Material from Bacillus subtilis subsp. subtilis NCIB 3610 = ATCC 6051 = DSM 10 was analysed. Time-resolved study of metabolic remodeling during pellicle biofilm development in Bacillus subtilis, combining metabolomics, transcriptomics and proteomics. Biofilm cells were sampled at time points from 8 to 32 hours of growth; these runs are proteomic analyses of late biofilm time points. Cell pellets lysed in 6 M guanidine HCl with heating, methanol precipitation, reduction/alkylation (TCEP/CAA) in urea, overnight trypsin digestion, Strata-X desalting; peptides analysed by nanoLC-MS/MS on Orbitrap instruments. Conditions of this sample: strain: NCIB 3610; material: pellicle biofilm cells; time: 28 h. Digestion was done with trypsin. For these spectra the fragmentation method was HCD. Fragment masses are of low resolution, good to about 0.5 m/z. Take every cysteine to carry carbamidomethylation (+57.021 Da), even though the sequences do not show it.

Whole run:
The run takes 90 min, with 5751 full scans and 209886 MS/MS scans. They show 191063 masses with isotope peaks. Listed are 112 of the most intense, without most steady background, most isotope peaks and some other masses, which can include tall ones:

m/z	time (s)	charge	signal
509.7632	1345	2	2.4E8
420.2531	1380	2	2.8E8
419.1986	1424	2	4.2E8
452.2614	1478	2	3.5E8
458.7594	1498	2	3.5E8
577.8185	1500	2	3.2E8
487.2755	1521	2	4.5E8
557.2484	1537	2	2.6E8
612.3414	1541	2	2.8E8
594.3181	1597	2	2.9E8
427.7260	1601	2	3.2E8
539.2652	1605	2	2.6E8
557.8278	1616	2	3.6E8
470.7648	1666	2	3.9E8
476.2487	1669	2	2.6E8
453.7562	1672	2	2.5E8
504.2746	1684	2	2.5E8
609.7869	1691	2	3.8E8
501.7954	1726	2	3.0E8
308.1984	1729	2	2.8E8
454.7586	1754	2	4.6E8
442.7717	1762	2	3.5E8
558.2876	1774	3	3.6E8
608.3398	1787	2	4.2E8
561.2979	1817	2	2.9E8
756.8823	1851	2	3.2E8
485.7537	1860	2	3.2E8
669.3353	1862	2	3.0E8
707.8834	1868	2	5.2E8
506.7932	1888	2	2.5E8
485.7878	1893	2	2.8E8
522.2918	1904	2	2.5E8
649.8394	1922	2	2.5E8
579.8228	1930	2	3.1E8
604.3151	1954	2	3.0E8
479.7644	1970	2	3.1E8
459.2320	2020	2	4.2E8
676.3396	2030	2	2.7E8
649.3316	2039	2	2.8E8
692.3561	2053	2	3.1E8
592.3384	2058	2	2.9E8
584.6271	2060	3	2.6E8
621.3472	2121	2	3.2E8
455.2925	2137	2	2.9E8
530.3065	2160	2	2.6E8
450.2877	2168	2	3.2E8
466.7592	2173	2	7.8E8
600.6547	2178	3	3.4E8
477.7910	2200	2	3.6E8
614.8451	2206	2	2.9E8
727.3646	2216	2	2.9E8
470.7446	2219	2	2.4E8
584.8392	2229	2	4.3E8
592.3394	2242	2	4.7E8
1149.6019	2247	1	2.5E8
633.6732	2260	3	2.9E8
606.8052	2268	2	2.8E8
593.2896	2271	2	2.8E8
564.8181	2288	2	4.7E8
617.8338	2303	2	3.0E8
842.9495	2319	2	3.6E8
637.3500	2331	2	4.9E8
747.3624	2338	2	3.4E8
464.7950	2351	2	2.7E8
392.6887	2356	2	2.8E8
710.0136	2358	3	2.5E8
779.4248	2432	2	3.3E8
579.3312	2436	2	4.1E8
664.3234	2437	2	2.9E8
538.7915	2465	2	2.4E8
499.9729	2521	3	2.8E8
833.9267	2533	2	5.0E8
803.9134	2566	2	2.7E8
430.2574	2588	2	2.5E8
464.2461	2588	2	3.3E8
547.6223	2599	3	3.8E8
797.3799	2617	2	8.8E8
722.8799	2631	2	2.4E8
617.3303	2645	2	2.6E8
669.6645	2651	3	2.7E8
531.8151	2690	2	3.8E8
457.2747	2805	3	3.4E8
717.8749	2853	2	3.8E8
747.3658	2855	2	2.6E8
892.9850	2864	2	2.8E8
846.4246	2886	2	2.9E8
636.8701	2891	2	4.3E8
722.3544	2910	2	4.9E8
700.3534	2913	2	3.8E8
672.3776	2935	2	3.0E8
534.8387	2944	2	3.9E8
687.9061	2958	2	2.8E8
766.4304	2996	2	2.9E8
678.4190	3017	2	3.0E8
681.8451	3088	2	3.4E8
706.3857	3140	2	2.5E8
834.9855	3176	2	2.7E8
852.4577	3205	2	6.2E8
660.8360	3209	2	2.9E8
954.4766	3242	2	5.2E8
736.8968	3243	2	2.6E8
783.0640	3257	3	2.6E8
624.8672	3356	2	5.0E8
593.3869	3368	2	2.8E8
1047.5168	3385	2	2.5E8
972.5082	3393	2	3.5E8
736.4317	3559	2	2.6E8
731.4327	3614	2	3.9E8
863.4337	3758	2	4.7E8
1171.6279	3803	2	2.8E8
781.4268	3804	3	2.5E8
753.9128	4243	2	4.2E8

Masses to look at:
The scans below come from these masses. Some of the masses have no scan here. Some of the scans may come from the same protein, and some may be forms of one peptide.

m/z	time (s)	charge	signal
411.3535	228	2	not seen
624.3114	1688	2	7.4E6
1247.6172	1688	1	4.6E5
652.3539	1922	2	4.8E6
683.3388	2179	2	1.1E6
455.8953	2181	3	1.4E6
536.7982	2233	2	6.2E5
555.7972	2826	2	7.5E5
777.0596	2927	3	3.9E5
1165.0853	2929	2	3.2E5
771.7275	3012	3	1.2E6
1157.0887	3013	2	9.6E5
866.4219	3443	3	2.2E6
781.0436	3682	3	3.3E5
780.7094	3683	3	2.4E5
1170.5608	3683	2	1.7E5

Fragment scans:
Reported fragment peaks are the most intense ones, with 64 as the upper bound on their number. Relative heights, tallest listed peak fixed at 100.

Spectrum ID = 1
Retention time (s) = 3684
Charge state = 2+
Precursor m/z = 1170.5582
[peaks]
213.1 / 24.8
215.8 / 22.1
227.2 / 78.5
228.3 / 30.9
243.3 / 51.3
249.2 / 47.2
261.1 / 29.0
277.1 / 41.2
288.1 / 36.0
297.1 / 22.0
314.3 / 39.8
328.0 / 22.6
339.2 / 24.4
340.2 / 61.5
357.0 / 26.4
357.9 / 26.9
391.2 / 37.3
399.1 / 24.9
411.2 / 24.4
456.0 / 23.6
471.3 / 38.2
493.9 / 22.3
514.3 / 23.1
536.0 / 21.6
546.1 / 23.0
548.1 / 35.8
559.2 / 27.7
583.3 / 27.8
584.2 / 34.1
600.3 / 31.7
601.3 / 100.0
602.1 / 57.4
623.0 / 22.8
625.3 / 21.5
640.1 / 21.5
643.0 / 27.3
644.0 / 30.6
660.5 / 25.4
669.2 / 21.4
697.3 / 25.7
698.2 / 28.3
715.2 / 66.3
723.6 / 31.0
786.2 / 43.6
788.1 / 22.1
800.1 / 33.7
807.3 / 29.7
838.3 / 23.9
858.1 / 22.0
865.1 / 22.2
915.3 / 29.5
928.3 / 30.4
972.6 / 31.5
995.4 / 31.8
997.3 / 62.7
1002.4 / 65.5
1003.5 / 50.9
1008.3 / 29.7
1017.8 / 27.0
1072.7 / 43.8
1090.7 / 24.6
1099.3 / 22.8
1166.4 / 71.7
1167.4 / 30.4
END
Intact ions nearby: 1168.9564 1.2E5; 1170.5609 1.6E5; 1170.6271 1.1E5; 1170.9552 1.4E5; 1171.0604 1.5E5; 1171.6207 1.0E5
Interpretation: IYAPELMEDLYSEANPLTDR
Assignment confidence: 99%
Could also be: none found
From: Transcriptional regulatory protein DesR (desR, O34723)
Fragment matches: 391.2 [y3 +TDR], 601.3 [y5 +PL], 715.2 [y6 +N], 786.2 [y7 +A], 915.3 [y8 +E], 1002.4 [y9 +S], 277.1 [b2 +IY], 698.2 [y6-NH3], 669.2 [b6-H2O], 249.2 [a2], 583.3 [y10²⁺ or y5-H2O], 697.3 [y6-H2O or y12²⁺], 1003.5 [y9 13C]

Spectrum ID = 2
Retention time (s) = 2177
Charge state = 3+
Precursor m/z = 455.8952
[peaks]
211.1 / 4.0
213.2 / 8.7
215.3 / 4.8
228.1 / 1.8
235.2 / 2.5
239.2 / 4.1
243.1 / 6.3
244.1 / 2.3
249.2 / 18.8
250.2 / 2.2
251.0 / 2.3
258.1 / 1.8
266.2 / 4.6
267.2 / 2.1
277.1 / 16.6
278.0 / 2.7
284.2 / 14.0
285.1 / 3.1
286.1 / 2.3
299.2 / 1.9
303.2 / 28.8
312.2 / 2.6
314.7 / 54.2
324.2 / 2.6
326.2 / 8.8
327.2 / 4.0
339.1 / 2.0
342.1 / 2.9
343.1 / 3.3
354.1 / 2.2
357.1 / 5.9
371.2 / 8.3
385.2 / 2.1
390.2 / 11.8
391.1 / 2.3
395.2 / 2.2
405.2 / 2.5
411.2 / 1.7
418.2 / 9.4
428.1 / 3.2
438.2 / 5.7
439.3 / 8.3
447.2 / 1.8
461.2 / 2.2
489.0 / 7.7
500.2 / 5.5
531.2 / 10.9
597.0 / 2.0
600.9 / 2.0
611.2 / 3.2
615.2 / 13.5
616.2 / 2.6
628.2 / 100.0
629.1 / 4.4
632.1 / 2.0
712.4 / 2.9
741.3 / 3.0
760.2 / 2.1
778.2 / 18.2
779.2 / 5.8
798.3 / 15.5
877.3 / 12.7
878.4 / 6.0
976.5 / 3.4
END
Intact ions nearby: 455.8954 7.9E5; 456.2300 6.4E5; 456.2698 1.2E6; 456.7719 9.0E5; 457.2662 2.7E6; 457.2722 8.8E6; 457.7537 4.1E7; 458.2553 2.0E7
Interpretation: FELVVYDSEHK
Assignment confidence: 99%
Could also be: none found
From: Intracellular proteinase inhibitor (ipi, P39804)
Fragment matches: 284.2 [y2 +HK], 500.2 [y4 +SE], 615.2 [y5 +D], 778.2 [y6 +Y], 877.3 [y7 +V], 439.3 [y7²⁺], 976.5 [y8 +V], 326.2 [y8³⁺], 277.1 [b2 +FE], 390.2 [b3 +L], 395.2 [y3-H2O], 760.2 [y6-H2O], 249.2 [a2], 391.1 [b3 13C], 616.2 [y5 13C], 779.2 [y6 13C], 878.4 [y7 13C]

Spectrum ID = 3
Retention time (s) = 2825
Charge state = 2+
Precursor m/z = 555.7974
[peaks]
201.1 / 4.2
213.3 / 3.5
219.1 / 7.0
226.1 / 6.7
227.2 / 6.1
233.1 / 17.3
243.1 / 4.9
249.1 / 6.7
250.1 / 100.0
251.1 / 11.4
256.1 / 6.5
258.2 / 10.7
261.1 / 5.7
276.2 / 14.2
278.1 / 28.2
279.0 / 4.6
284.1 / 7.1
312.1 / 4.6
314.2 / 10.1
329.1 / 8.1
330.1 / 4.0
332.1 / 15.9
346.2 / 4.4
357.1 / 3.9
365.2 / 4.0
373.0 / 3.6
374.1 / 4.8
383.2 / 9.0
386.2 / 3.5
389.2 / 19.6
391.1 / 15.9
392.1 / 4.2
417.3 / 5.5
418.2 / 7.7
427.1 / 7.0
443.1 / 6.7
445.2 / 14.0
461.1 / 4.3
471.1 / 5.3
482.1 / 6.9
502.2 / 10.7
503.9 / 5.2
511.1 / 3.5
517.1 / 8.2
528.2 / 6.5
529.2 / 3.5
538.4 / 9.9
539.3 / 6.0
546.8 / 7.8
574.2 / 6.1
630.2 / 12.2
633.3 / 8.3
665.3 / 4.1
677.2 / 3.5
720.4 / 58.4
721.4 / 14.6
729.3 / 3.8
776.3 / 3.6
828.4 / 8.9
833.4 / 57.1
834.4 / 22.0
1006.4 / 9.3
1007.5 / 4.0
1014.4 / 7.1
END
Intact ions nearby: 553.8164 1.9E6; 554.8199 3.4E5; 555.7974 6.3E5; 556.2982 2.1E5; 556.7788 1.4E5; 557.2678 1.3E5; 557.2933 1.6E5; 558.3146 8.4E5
Interpretation: NYISMILEK
Assignment confidence: 99%
Could also be: none found
From: Transcriptional regulatory protein DesR (desR, O34723)
Fragment matches: 276.2 [y2 +EK], 389.2 [y3 +L], 502.2 [y4 +I], 633.3 [y5 +M], 720.4 [y6 +S], 833.4 [y7 +I], 417.3 [y7²⁺], 278.1 [b2 +NY], 391.1 [b3 +I], 258.2 [y2-H2O], 261.1 [b2-NH3], 374.1 [b3-NH3], 461.1 [b4-NH3], 250.1 [a2], 546.8 [prec-H2O²⁺], 392.1 [b3 13C], 721.4 [y6 13C], 834.4 [y7 13C]

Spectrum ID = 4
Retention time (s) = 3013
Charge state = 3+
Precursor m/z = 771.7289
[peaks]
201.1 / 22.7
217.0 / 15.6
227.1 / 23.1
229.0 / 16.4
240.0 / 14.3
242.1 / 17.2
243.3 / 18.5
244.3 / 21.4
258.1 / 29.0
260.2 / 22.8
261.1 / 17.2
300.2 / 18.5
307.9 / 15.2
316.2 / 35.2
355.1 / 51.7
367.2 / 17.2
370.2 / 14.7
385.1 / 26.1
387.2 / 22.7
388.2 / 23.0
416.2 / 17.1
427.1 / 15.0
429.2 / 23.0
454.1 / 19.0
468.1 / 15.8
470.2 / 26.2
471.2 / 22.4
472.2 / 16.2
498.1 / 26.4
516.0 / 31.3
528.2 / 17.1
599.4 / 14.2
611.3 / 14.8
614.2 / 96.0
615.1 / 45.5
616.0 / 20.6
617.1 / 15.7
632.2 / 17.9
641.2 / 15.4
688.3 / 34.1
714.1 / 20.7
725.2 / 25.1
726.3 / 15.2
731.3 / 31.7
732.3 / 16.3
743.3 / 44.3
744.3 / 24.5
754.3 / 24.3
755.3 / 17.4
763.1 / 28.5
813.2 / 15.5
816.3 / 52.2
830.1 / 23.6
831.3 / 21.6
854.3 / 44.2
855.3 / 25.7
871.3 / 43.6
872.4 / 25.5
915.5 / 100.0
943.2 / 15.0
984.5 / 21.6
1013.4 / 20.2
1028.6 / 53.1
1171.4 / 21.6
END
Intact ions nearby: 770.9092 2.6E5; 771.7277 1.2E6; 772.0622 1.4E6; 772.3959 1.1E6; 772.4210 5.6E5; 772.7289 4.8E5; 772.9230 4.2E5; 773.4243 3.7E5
Interpretation: MENQEVVLSIDAIQEPEQIK
Assignment confidence: 99%
Could also be: none found
From: Intracellular proteinase inhibitor (ipi, P39804)
Fragment matches: 260.2 [y2 +IK], 388.2 [y3 +Q], 614.2 [y5 +PE], 743.3 [y6 +E], 871.3 [y7 +Q], 984.5 [y8 +I], 528.2 [y9²⁺ +A], 632.2 [b5], 731.3 [b6 +V], 242.1 [y2-H2O], 370.2 [y3-H2O], 714.1 [b6-NH3], 813.2 [b7-NH3], 615.1 [y5 13C], 732.3 [b6 13C], 744.3 [y6 13C], 872.4 [y7 13C]

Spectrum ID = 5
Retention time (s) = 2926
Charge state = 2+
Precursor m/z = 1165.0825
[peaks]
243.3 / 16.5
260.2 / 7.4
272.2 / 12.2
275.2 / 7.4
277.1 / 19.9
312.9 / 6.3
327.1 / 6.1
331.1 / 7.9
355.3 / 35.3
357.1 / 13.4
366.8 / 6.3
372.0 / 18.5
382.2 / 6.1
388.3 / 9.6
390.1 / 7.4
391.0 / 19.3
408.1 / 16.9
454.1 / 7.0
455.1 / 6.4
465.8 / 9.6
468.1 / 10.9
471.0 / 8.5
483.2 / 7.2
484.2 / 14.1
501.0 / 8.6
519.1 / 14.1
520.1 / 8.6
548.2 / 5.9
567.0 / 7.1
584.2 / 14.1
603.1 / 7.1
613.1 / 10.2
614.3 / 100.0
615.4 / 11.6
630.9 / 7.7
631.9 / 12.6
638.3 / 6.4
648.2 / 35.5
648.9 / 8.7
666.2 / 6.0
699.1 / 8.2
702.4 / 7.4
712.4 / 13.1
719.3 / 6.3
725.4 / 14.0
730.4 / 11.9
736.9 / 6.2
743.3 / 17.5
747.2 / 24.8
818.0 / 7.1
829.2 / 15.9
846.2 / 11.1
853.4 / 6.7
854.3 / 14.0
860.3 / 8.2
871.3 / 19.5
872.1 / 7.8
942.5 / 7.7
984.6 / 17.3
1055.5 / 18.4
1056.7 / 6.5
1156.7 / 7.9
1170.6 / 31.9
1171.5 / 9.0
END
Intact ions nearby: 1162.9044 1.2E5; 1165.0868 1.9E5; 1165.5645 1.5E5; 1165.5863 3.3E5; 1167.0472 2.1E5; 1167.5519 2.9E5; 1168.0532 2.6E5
Compared with scan 4, this peptide measures about 15.99 Da heavier. Shared peaks include that scan's y2, y3, y5, y6, y7 and y8. Shifted by that mass: that scan's b5 to 648.2, b6 to 747.2.
Interpretation: M(+15.99)ENQEVVLSIDAIQEPEQIK
Assignment confidence: 99%
Could also be: none found
From: Intracellular proteinase inhibitor (ipi, P39804)
Fragment matches: 260.2 [y2 +IK], 388.3 [y3 +Q], 614.3 [y5 +PE], 743.3 [y6 +E], 871.3 [y7 +Q], 984.6 [y8 +I], 1055.5 [y9 +A], 1170.6 [y10 +D], 277.1 [b2 +M(+15.99)E], 391.0 [b3 +N], 519.1 [b4 +Q], 648.2 [b5 +E], 747.2 [b6 +V], 846.2 [b7 +V], 725.4 [y6-H2O], 853.4 [y7-H2O], 854.3 [y7-NH3], 829.2 [b7-NH3], 942.5 [b8-NH3], 719.3 [a6], 615.4 [y5 13C], 872.1 [y7 13C], 1171.5 [y10 13C]

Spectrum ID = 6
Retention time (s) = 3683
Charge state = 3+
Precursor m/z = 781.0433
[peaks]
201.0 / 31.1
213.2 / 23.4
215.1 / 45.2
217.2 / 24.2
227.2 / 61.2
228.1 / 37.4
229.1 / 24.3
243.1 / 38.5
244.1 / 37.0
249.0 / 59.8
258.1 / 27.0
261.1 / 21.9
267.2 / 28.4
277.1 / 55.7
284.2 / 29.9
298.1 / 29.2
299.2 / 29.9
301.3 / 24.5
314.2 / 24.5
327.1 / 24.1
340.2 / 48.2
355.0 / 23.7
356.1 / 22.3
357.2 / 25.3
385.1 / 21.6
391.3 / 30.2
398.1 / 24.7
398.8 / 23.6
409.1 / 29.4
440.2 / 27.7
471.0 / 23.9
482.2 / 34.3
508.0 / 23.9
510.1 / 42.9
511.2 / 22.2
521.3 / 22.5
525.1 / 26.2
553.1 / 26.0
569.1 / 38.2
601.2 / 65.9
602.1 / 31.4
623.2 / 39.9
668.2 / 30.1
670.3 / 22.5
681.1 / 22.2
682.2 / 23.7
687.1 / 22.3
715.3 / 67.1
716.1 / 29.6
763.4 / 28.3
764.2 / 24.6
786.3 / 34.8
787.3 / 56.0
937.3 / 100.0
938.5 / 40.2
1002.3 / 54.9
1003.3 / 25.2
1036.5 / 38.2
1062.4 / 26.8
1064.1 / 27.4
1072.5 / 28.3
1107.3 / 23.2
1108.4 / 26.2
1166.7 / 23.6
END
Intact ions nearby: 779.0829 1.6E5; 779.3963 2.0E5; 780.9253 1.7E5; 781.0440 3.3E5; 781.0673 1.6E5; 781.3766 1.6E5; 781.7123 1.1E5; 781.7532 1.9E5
Interpretation: IYAPELMEDLYSEANPLTDR as its M+1 isotope
Assignment confidence: 90%
Could also be: none found
From: Transcriptional regulatory protein DesR (desR, O34723)
Fragment matches: 391.3 [y3 +TDR], 601.2 [y5 +PL], 301.3 [y5²⁺], 715.3 [y6 +N], 786.3 [y7 +A], 1002.3 [y9 +SE], 277.1 [b2 +IY], 1062.4 [b9], 249.0 [a2], 602.1 [y5 13C], 716.1 [y6 13C], 1003.3 [y9 13C]

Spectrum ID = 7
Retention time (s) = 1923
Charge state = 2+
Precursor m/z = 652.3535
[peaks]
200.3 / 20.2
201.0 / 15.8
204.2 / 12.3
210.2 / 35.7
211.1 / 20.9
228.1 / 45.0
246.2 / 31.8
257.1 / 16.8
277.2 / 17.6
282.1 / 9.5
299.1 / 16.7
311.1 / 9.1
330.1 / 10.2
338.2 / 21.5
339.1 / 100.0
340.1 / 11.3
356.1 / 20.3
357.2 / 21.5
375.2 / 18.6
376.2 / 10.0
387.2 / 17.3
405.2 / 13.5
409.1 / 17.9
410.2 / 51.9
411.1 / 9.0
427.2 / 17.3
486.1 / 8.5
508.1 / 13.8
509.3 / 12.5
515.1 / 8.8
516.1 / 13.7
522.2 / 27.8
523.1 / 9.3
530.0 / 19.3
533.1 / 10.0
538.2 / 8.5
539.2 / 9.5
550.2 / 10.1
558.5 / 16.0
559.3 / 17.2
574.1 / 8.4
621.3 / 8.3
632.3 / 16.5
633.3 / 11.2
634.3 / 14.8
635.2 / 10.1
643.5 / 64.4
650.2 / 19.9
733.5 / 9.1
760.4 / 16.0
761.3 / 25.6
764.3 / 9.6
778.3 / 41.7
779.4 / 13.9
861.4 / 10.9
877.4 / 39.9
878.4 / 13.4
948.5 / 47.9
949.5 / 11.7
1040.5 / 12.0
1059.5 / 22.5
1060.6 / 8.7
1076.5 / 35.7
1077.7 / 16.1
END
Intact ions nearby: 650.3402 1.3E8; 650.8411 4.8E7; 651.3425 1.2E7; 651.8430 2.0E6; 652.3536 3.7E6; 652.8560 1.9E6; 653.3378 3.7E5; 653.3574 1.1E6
Interpretation: QVQAVQQFEVK
Assignment confidence: 99%
Could also be: none found
From: Intracellular proteinase inhibitor (ipi, P39804)
Fragment matches: 246.2 [y2 +VK], 375.2 [y3 +E], 522.2 [y4 +F], 650.2 [y5 +Q], 778.3 [y6 +Q], 877.4 [y7 +V], 948.5 [y8 +A], 1076.5 [y9 +Q], 228.1 [b2 +QV], 356.1 [b3 +Q], 427.2 [b4 +A], 632.3 [y5-H2O], 761.3 [y6-NH3], 1059.5 [y9-NH3], 210.2 [b2-H2O], 338.2 [b3-H2O], 339.1 [b3-NH3], 409.1 [b4-H2O], 410.2 [b4-NH3], 764.3 [b7-H2O], 1040.5 [b9-H2O], 643.5 [prec-H2O²⁺], 411.1 [b4-NH3 13C], 523.1 [y4 13C], 779.4 [y6 13C], 878.4 [y7 13C], 949.5 [y8 13C], 1060.6 [y9-NH3 13C], 1077.7 [y9 13C]

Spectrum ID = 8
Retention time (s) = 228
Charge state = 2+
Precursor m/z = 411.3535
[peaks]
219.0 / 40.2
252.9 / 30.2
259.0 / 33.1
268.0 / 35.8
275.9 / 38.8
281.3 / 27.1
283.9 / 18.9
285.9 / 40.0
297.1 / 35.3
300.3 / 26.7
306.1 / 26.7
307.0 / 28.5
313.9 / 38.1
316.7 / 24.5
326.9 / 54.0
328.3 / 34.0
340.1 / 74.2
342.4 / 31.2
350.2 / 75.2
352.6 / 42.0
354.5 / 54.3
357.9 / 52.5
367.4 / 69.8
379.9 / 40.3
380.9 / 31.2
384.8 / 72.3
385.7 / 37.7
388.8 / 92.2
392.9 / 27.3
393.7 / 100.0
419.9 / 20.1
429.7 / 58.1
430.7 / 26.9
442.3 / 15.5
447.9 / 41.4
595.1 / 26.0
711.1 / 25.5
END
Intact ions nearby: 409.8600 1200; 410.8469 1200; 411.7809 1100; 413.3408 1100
Interpretation: none found

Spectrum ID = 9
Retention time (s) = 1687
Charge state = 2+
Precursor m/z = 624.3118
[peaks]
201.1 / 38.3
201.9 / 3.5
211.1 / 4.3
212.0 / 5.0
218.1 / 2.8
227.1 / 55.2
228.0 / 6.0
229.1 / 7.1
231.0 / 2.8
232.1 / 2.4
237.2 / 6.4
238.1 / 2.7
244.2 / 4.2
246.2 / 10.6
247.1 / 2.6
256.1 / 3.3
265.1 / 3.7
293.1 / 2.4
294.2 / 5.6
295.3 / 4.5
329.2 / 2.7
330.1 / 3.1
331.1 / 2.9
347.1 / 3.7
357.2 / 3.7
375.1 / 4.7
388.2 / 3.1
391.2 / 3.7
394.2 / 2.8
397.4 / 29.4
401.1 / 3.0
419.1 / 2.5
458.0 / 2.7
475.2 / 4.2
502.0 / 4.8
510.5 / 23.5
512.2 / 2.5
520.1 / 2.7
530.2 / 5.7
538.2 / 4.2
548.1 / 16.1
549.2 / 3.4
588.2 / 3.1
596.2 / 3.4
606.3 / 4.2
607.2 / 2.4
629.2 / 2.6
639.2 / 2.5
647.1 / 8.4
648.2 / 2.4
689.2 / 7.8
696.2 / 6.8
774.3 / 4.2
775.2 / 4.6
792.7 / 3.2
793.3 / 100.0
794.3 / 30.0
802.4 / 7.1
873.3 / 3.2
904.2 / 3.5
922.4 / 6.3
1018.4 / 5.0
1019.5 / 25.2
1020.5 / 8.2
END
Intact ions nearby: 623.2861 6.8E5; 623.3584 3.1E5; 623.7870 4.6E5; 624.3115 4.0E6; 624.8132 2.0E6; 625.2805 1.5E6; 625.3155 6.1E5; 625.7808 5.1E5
Interpretation: EVPEPGTYEVK
Assignment confidence: 99%
Could also be: none found
From: Intracellular proteinase inhibitor (ipi, P39804)
Fragment matches: 246.2 [y2 +VK], 375.1 [y3 +E], 538.2 [y4 +Y], 639.2 [y5 +T], 696.2 [y6 +G], 793.3 [y7 +P], 397.4 [y7²⁺], 922.4 [y8 +E], 1019.5 [y9 +P], 510.5 [y9²⁺], 873.3 [b8], 357.2 [y3-H2O], 211.1 [b2-H2O], 201.1 [a2], 794.3 [y7 13C], 1020.5 [y9 13C]

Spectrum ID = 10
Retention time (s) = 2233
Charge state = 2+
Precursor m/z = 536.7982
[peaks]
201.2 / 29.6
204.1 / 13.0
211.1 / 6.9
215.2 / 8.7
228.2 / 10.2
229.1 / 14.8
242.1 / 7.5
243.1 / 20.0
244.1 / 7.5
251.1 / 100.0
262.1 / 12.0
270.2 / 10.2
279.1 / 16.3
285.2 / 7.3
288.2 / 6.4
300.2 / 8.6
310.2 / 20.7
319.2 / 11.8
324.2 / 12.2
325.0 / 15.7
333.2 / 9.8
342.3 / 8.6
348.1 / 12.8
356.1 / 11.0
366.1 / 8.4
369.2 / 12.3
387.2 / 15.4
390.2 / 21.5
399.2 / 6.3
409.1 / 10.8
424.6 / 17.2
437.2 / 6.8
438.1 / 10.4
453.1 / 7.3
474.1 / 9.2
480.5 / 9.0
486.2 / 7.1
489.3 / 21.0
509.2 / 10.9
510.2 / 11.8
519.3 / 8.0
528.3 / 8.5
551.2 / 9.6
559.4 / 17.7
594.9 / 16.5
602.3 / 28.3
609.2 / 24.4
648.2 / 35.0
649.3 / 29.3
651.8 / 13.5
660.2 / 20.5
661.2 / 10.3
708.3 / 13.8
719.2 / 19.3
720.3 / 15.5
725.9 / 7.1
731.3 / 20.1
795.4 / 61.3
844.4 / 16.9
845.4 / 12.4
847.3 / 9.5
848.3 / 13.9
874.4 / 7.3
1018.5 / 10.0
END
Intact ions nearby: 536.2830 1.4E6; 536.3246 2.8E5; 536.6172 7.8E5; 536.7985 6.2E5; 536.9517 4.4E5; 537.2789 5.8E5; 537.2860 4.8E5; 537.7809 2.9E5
Interpretation: EVLELVADGK
Assignment confidence: 98%
Could also be: none found
From: Transcriptional regulatory protein DesR (desR, O34723)
Fragment matches: 204.1 [y2 +GK], 319.2 [y3 +D], 390.2 [y4 +A], 489.3 [y5 +V], 602.3 [y6 +L], 731.3 [y7 +E], 844.4 [y8 +L], 229.1 [b2 +EV], 342.3 [b3 +L], 211.1 [b2-H2O], 324.2 [b3-H2O], 453.1 [b4-H2O], 201.2 [a2]

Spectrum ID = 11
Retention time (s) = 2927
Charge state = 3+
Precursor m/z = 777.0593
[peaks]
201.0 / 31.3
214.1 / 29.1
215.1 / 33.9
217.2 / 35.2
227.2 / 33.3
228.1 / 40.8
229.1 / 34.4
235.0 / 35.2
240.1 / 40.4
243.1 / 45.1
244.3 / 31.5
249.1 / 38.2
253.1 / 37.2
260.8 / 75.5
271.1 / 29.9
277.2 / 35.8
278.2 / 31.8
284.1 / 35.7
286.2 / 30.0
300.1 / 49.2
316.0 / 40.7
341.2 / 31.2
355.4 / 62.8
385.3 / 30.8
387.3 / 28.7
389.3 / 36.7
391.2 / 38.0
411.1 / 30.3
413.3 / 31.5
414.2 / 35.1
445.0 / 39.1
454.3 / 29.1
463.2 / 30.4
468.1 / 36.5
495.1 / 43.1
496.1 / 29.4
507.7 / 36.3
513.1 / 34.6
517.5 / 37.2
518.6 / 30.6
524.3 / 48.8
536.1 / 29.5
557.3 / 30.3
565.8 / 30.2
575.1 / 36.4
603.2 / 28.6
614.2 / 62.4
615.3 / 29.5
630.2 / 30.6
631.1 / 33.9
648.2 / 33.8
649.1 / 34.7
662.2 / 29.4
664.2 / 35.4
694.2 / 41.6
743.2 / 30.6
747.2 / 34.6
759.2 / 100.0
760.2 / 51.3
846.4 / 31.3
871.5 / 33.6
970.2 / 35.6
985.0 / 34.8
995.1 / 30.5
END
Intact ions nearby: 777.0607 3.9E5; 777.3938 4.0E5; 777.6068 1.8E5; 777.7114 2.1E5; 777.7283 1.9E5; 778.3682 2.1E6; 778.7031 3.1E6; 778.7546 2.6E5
Same neutral mass as scan 5, at another charge and at about the same time. The peaks in common include that scan's b2, b3, b7 and y7.
Interpretation: M(+15.99)ENQEVVLSIDAIQEPEQIK
Assignment confidence: 99%
Could also be: none found
From: Intracellular proteinase inhibitor (ipi, P39804)
Fragment matches: 517.5 [y4], 871.5 [y7 +QEP], 970.2 [y17²⁺], 277.2 [b2 +M(+15.99)E], 391.2 [b3 +N], 846.4 [b7]

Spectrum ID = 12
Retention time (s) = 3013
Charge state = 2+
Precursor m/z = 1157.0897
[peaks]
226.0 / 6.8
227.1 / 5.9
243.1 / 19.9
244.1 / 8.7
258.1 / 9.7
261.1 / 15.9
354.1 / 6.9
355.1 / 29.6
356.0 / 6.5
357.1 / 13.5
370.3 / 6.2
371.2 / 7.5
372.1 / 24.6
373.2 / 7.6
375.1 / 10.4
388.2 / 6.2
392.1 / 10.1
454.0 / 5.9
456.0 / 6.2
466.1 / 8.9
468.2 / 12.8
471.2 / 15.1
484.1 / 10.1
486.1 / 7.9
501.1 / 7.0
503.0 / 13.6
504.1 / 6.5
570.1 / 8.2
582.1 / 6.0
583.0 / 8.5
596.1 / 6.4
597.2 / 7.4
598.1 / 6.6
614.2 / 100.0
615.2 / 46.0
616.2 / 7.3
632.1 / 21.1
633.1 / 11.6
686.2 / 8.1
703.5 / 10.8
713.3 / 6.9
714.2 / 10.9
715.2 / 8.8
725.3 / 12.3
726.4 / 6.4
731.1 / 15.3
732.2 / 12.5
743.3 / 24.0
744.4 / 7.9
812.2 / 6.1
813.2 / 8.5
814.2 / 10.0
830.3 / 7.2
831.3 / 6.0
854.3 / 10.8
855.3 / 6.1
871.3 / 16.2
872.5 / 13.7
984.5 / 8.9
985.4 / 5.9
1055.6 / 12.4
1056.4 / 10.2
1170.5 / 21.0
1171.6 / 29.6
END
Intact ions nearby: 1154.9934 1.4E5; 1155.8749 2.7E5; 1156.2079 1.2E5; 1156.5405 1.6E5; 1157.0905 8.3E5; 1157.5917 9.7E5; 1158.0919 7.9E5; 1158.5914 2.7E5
The same neutral mass as scan 4, in a different charge state and at about the same time. The peaks in common include that scan's b5, b6, y3, y5, y6, y7 and y8.
Interpretation: MENQEVVLSIDAIQEPEQIK
Assignment confidence: 99%
Could also be: none found
From: Intracellular proteinase inhibitor (ipi, P39804)
Fragment matches: 388.2 [y3 +QIK], 614.2 [y5 +PE], 743.3 [y6 +E], 871.3 [y7 +Q], 984.5 [y8 +I], 1055.6 [y9 +A], 1170.5 [y10 +D], 261.1 [b2 +ME], 375.1 [b3 +N], 503.0 [b4 +Q], 632.1 [b5 +E], 731.1 [b6 +V], 830.3 [b7 +V], 370.3 [y3-H2O], 371.2 [y3-NH3], 596.1 [y5-H2O], 597.2 [y5-NH3], 725.3 [y6-H2O], 854.3 [y7-NH3], 357.1 [b3-H2O], 486.1 [b4-NH3], 713.3 [b6-H2O], 714.2 [b6-NH3], 812.2 [b7-H2O], 813.2 [b7-NH3], 243.1 [b2-H2O or y2-NH3], 615.2 [y5 13C], 633.1 [b5 13C], 744.4 [y6 13C], 855.3 [y7-NH3 13C], 985.4 [y8 13C], 1056.4 [y9 13C]

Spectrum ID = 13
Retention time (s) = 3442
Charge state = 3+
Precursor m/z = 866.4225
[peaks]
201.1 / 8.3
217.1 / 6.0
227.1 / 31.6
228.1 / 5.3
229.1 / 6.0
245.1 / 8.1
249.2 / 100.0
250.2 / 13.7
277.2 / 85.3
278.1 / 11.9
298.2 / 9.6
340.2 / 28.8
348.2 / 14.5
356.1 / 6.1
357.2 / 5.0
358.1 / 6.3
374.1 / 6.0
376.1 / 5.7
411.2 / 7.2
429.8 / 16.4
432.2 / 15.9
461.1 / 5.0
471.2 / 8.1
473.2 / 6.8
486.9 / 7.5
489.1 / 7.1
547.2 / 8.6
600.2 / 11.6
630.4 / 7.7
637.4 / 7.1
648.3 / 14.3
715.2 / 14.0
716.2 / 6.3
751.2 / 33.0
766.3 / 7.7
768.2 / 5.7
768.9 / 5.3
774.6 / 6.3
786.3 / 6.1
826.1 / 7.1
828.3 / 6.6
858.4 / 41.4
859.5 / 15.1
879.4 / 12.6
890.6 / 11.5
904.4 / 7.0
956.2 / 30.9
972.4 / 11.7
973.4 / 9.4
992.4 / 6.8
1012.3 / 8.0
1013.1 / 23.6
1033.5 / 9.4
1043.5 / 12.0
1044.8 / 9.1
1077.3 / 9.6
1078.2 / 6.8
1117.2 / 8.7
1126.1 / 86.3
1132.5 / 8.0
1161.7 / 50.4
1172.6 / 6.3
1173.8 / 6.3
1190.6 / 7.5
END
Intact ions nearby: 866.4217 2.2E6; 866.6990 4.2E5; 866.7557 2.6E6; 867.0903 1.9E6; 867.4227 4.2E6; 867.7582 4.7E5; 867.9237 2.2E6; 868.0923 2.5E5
Compared with scan 1, this peptide measures about 257.14 Da heavier. Shared peaks include scan 1's b2. Moved by the same mass: that scan's y3 to 648.3 (y5 here), y5 to 858.4 (y7 here), y6 to 972.4 (y8 here), y7 to 1043.5 (y9 here), y8 to 1172.6 (y10 here).
Interpretation: IYAPELMEDLYSEANPLTDREK
Assignment confidence: 99%
Could also be: none found
From: Transcriptional regulatory protein DesR (desR, O34723)
Fragment matches: 432.2 [y3 +REK], 547.2 [y4 +D], 648.3 [y5 +T], 858.4 [y7 +PL], 429.8 [y7²⁺], 972.4 [y8 +N], 486.9 [y8²⁺], 1043.5 [y9 +A], 1172.6 [y10 +E], 826.1 [y14²⁺], 890.6 [y15²⁺ +E], 956.2 [y16²⁺ +M], 1012.3 [y17²⁺ +L], 1077.3 [y18²⁺ +E], 277.2 [b2 +IY], 348.2 [b3 +A], 1161.7 [b20²⁺], 249.2 [a2], 859.5 [y7 13C]

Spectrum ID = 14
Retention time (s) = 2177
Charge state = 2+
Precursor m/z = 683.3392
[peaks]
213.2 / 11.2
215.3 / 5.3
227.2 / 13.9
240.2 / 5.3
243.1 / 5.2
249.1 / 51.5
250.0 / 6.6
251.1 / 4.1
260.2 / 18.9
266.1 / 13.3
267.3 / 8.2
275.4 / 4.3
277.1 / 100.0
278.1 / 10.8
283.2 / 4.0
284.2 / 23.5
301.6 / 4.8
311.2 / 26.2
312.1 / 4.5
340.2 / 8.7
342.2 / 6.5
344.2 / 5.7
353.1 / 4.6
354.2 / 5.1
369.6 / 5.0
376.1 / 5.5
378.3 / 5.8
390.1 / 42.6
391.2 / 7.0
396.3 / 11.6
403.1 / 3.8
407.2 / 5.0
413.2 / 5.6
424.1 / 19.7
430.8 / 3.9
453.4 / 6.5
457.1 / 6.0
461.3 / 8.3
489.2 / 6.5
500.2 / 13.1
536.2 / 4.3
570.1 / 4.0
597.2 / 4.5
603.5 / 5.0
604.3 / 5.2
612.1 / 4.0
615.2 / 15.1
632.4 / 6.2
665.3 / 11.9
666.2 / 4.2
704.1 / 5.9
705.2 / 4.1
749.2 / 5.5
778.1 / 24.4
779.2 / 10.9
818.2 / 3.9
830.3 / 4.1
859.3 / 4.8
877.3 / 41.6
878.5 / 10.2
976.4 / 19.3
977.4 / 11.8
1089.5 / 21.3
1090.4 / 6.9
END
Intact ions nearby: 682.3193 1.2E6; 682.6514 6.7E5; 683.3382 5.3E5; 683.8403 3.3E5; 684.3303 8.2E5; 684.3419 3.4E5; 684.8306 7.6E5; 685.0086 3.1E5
The same neutral mass as scan 2, in a different charge state and at about the same time. Recurring here: that scan's b2, b3, y2, y4, y5, y6, y7 and y8.
Interpretation: FELVVYDSEHK
Assignment confidence: 99%
Could also be: none found
From: Intracellular proteinase inhibitor (ipi, P39804)
Fragment matches: 284.2 [y2 +HK], 413.2 [y3 +E], 500.2 [y4 +S], 615.2 [y5 +D], 778.1 [y6 +Y], 877.3 [y7 +V], 976.4 [y8 +V], 1089.5 [y9 +L], 277.1 [b2 +FE], 390.1 [b3 +L], 489.2 [b4 +V], 266.1 [y2-H2O], 597.2 [y5-H2O], 859.3 [y7-H2O], 249.1 [a2], 461.3 [a4], 391.2 [b3 13C], 779.2 [y6 13C], 878.5 [y7 13C], 977.4 [y8 13C], 1090.4 [y9 13C]

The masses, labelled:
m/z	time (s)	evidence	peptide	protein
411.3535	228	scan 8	not assigned	-
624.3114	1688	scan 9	EVPEPGTYEVK	ipi
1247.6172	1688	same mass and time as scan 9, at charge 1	EVPEPGTYEVK	ipi
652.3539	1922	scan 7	QVQAVQQFEVK	ipi
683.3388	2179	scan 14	FELVVYDSEHK	ipi
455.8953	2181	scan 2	FELVVYDSEHK	ipi
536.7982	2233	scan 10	EVLELVADGK	desR
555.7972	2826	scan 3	NYISMILEK	desR
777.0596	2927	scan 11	M(+15.99)ENQEVVLSIDAIQEPEQIK	ipi
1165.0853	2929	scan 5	M(+15.99)ENQEVVLSIDAIQEPEQIK	ipi
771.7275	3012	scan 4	MENQEVVLSIDAIQEPEQIK	ipi
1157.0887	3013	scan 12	MENQEVVLSIDAIQEPEQIK	ipi
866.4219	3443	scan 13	IYAPELMEDLYSEANPLTDREK	desR
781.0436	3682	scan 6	IYAPELMEDLYSEANPLTDR as its M+1 isotope	desR
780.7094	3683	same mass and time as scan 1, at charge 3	IYAPELMEDLYSEANPLTDR	desR
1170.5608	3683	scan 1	IYAPELMEDLYSEANPLTDR	desR

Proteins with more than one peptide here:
- Scans 1, 3, 6, 10 and 13: 4 peptides of Transcriptional regulatory protein DesR (desR, O34723). These scans cover residues 122-153 and 171-179 of its 199 residues.
- Scans 2, 4, 5, 7, 9, 11, 12 and 14: 4 peptides of Intracellular proteinase inhibitor (ipi, P39804). These scans cover residues 1-20, 43-53, 87-97 and 109-119 of its 119 residues.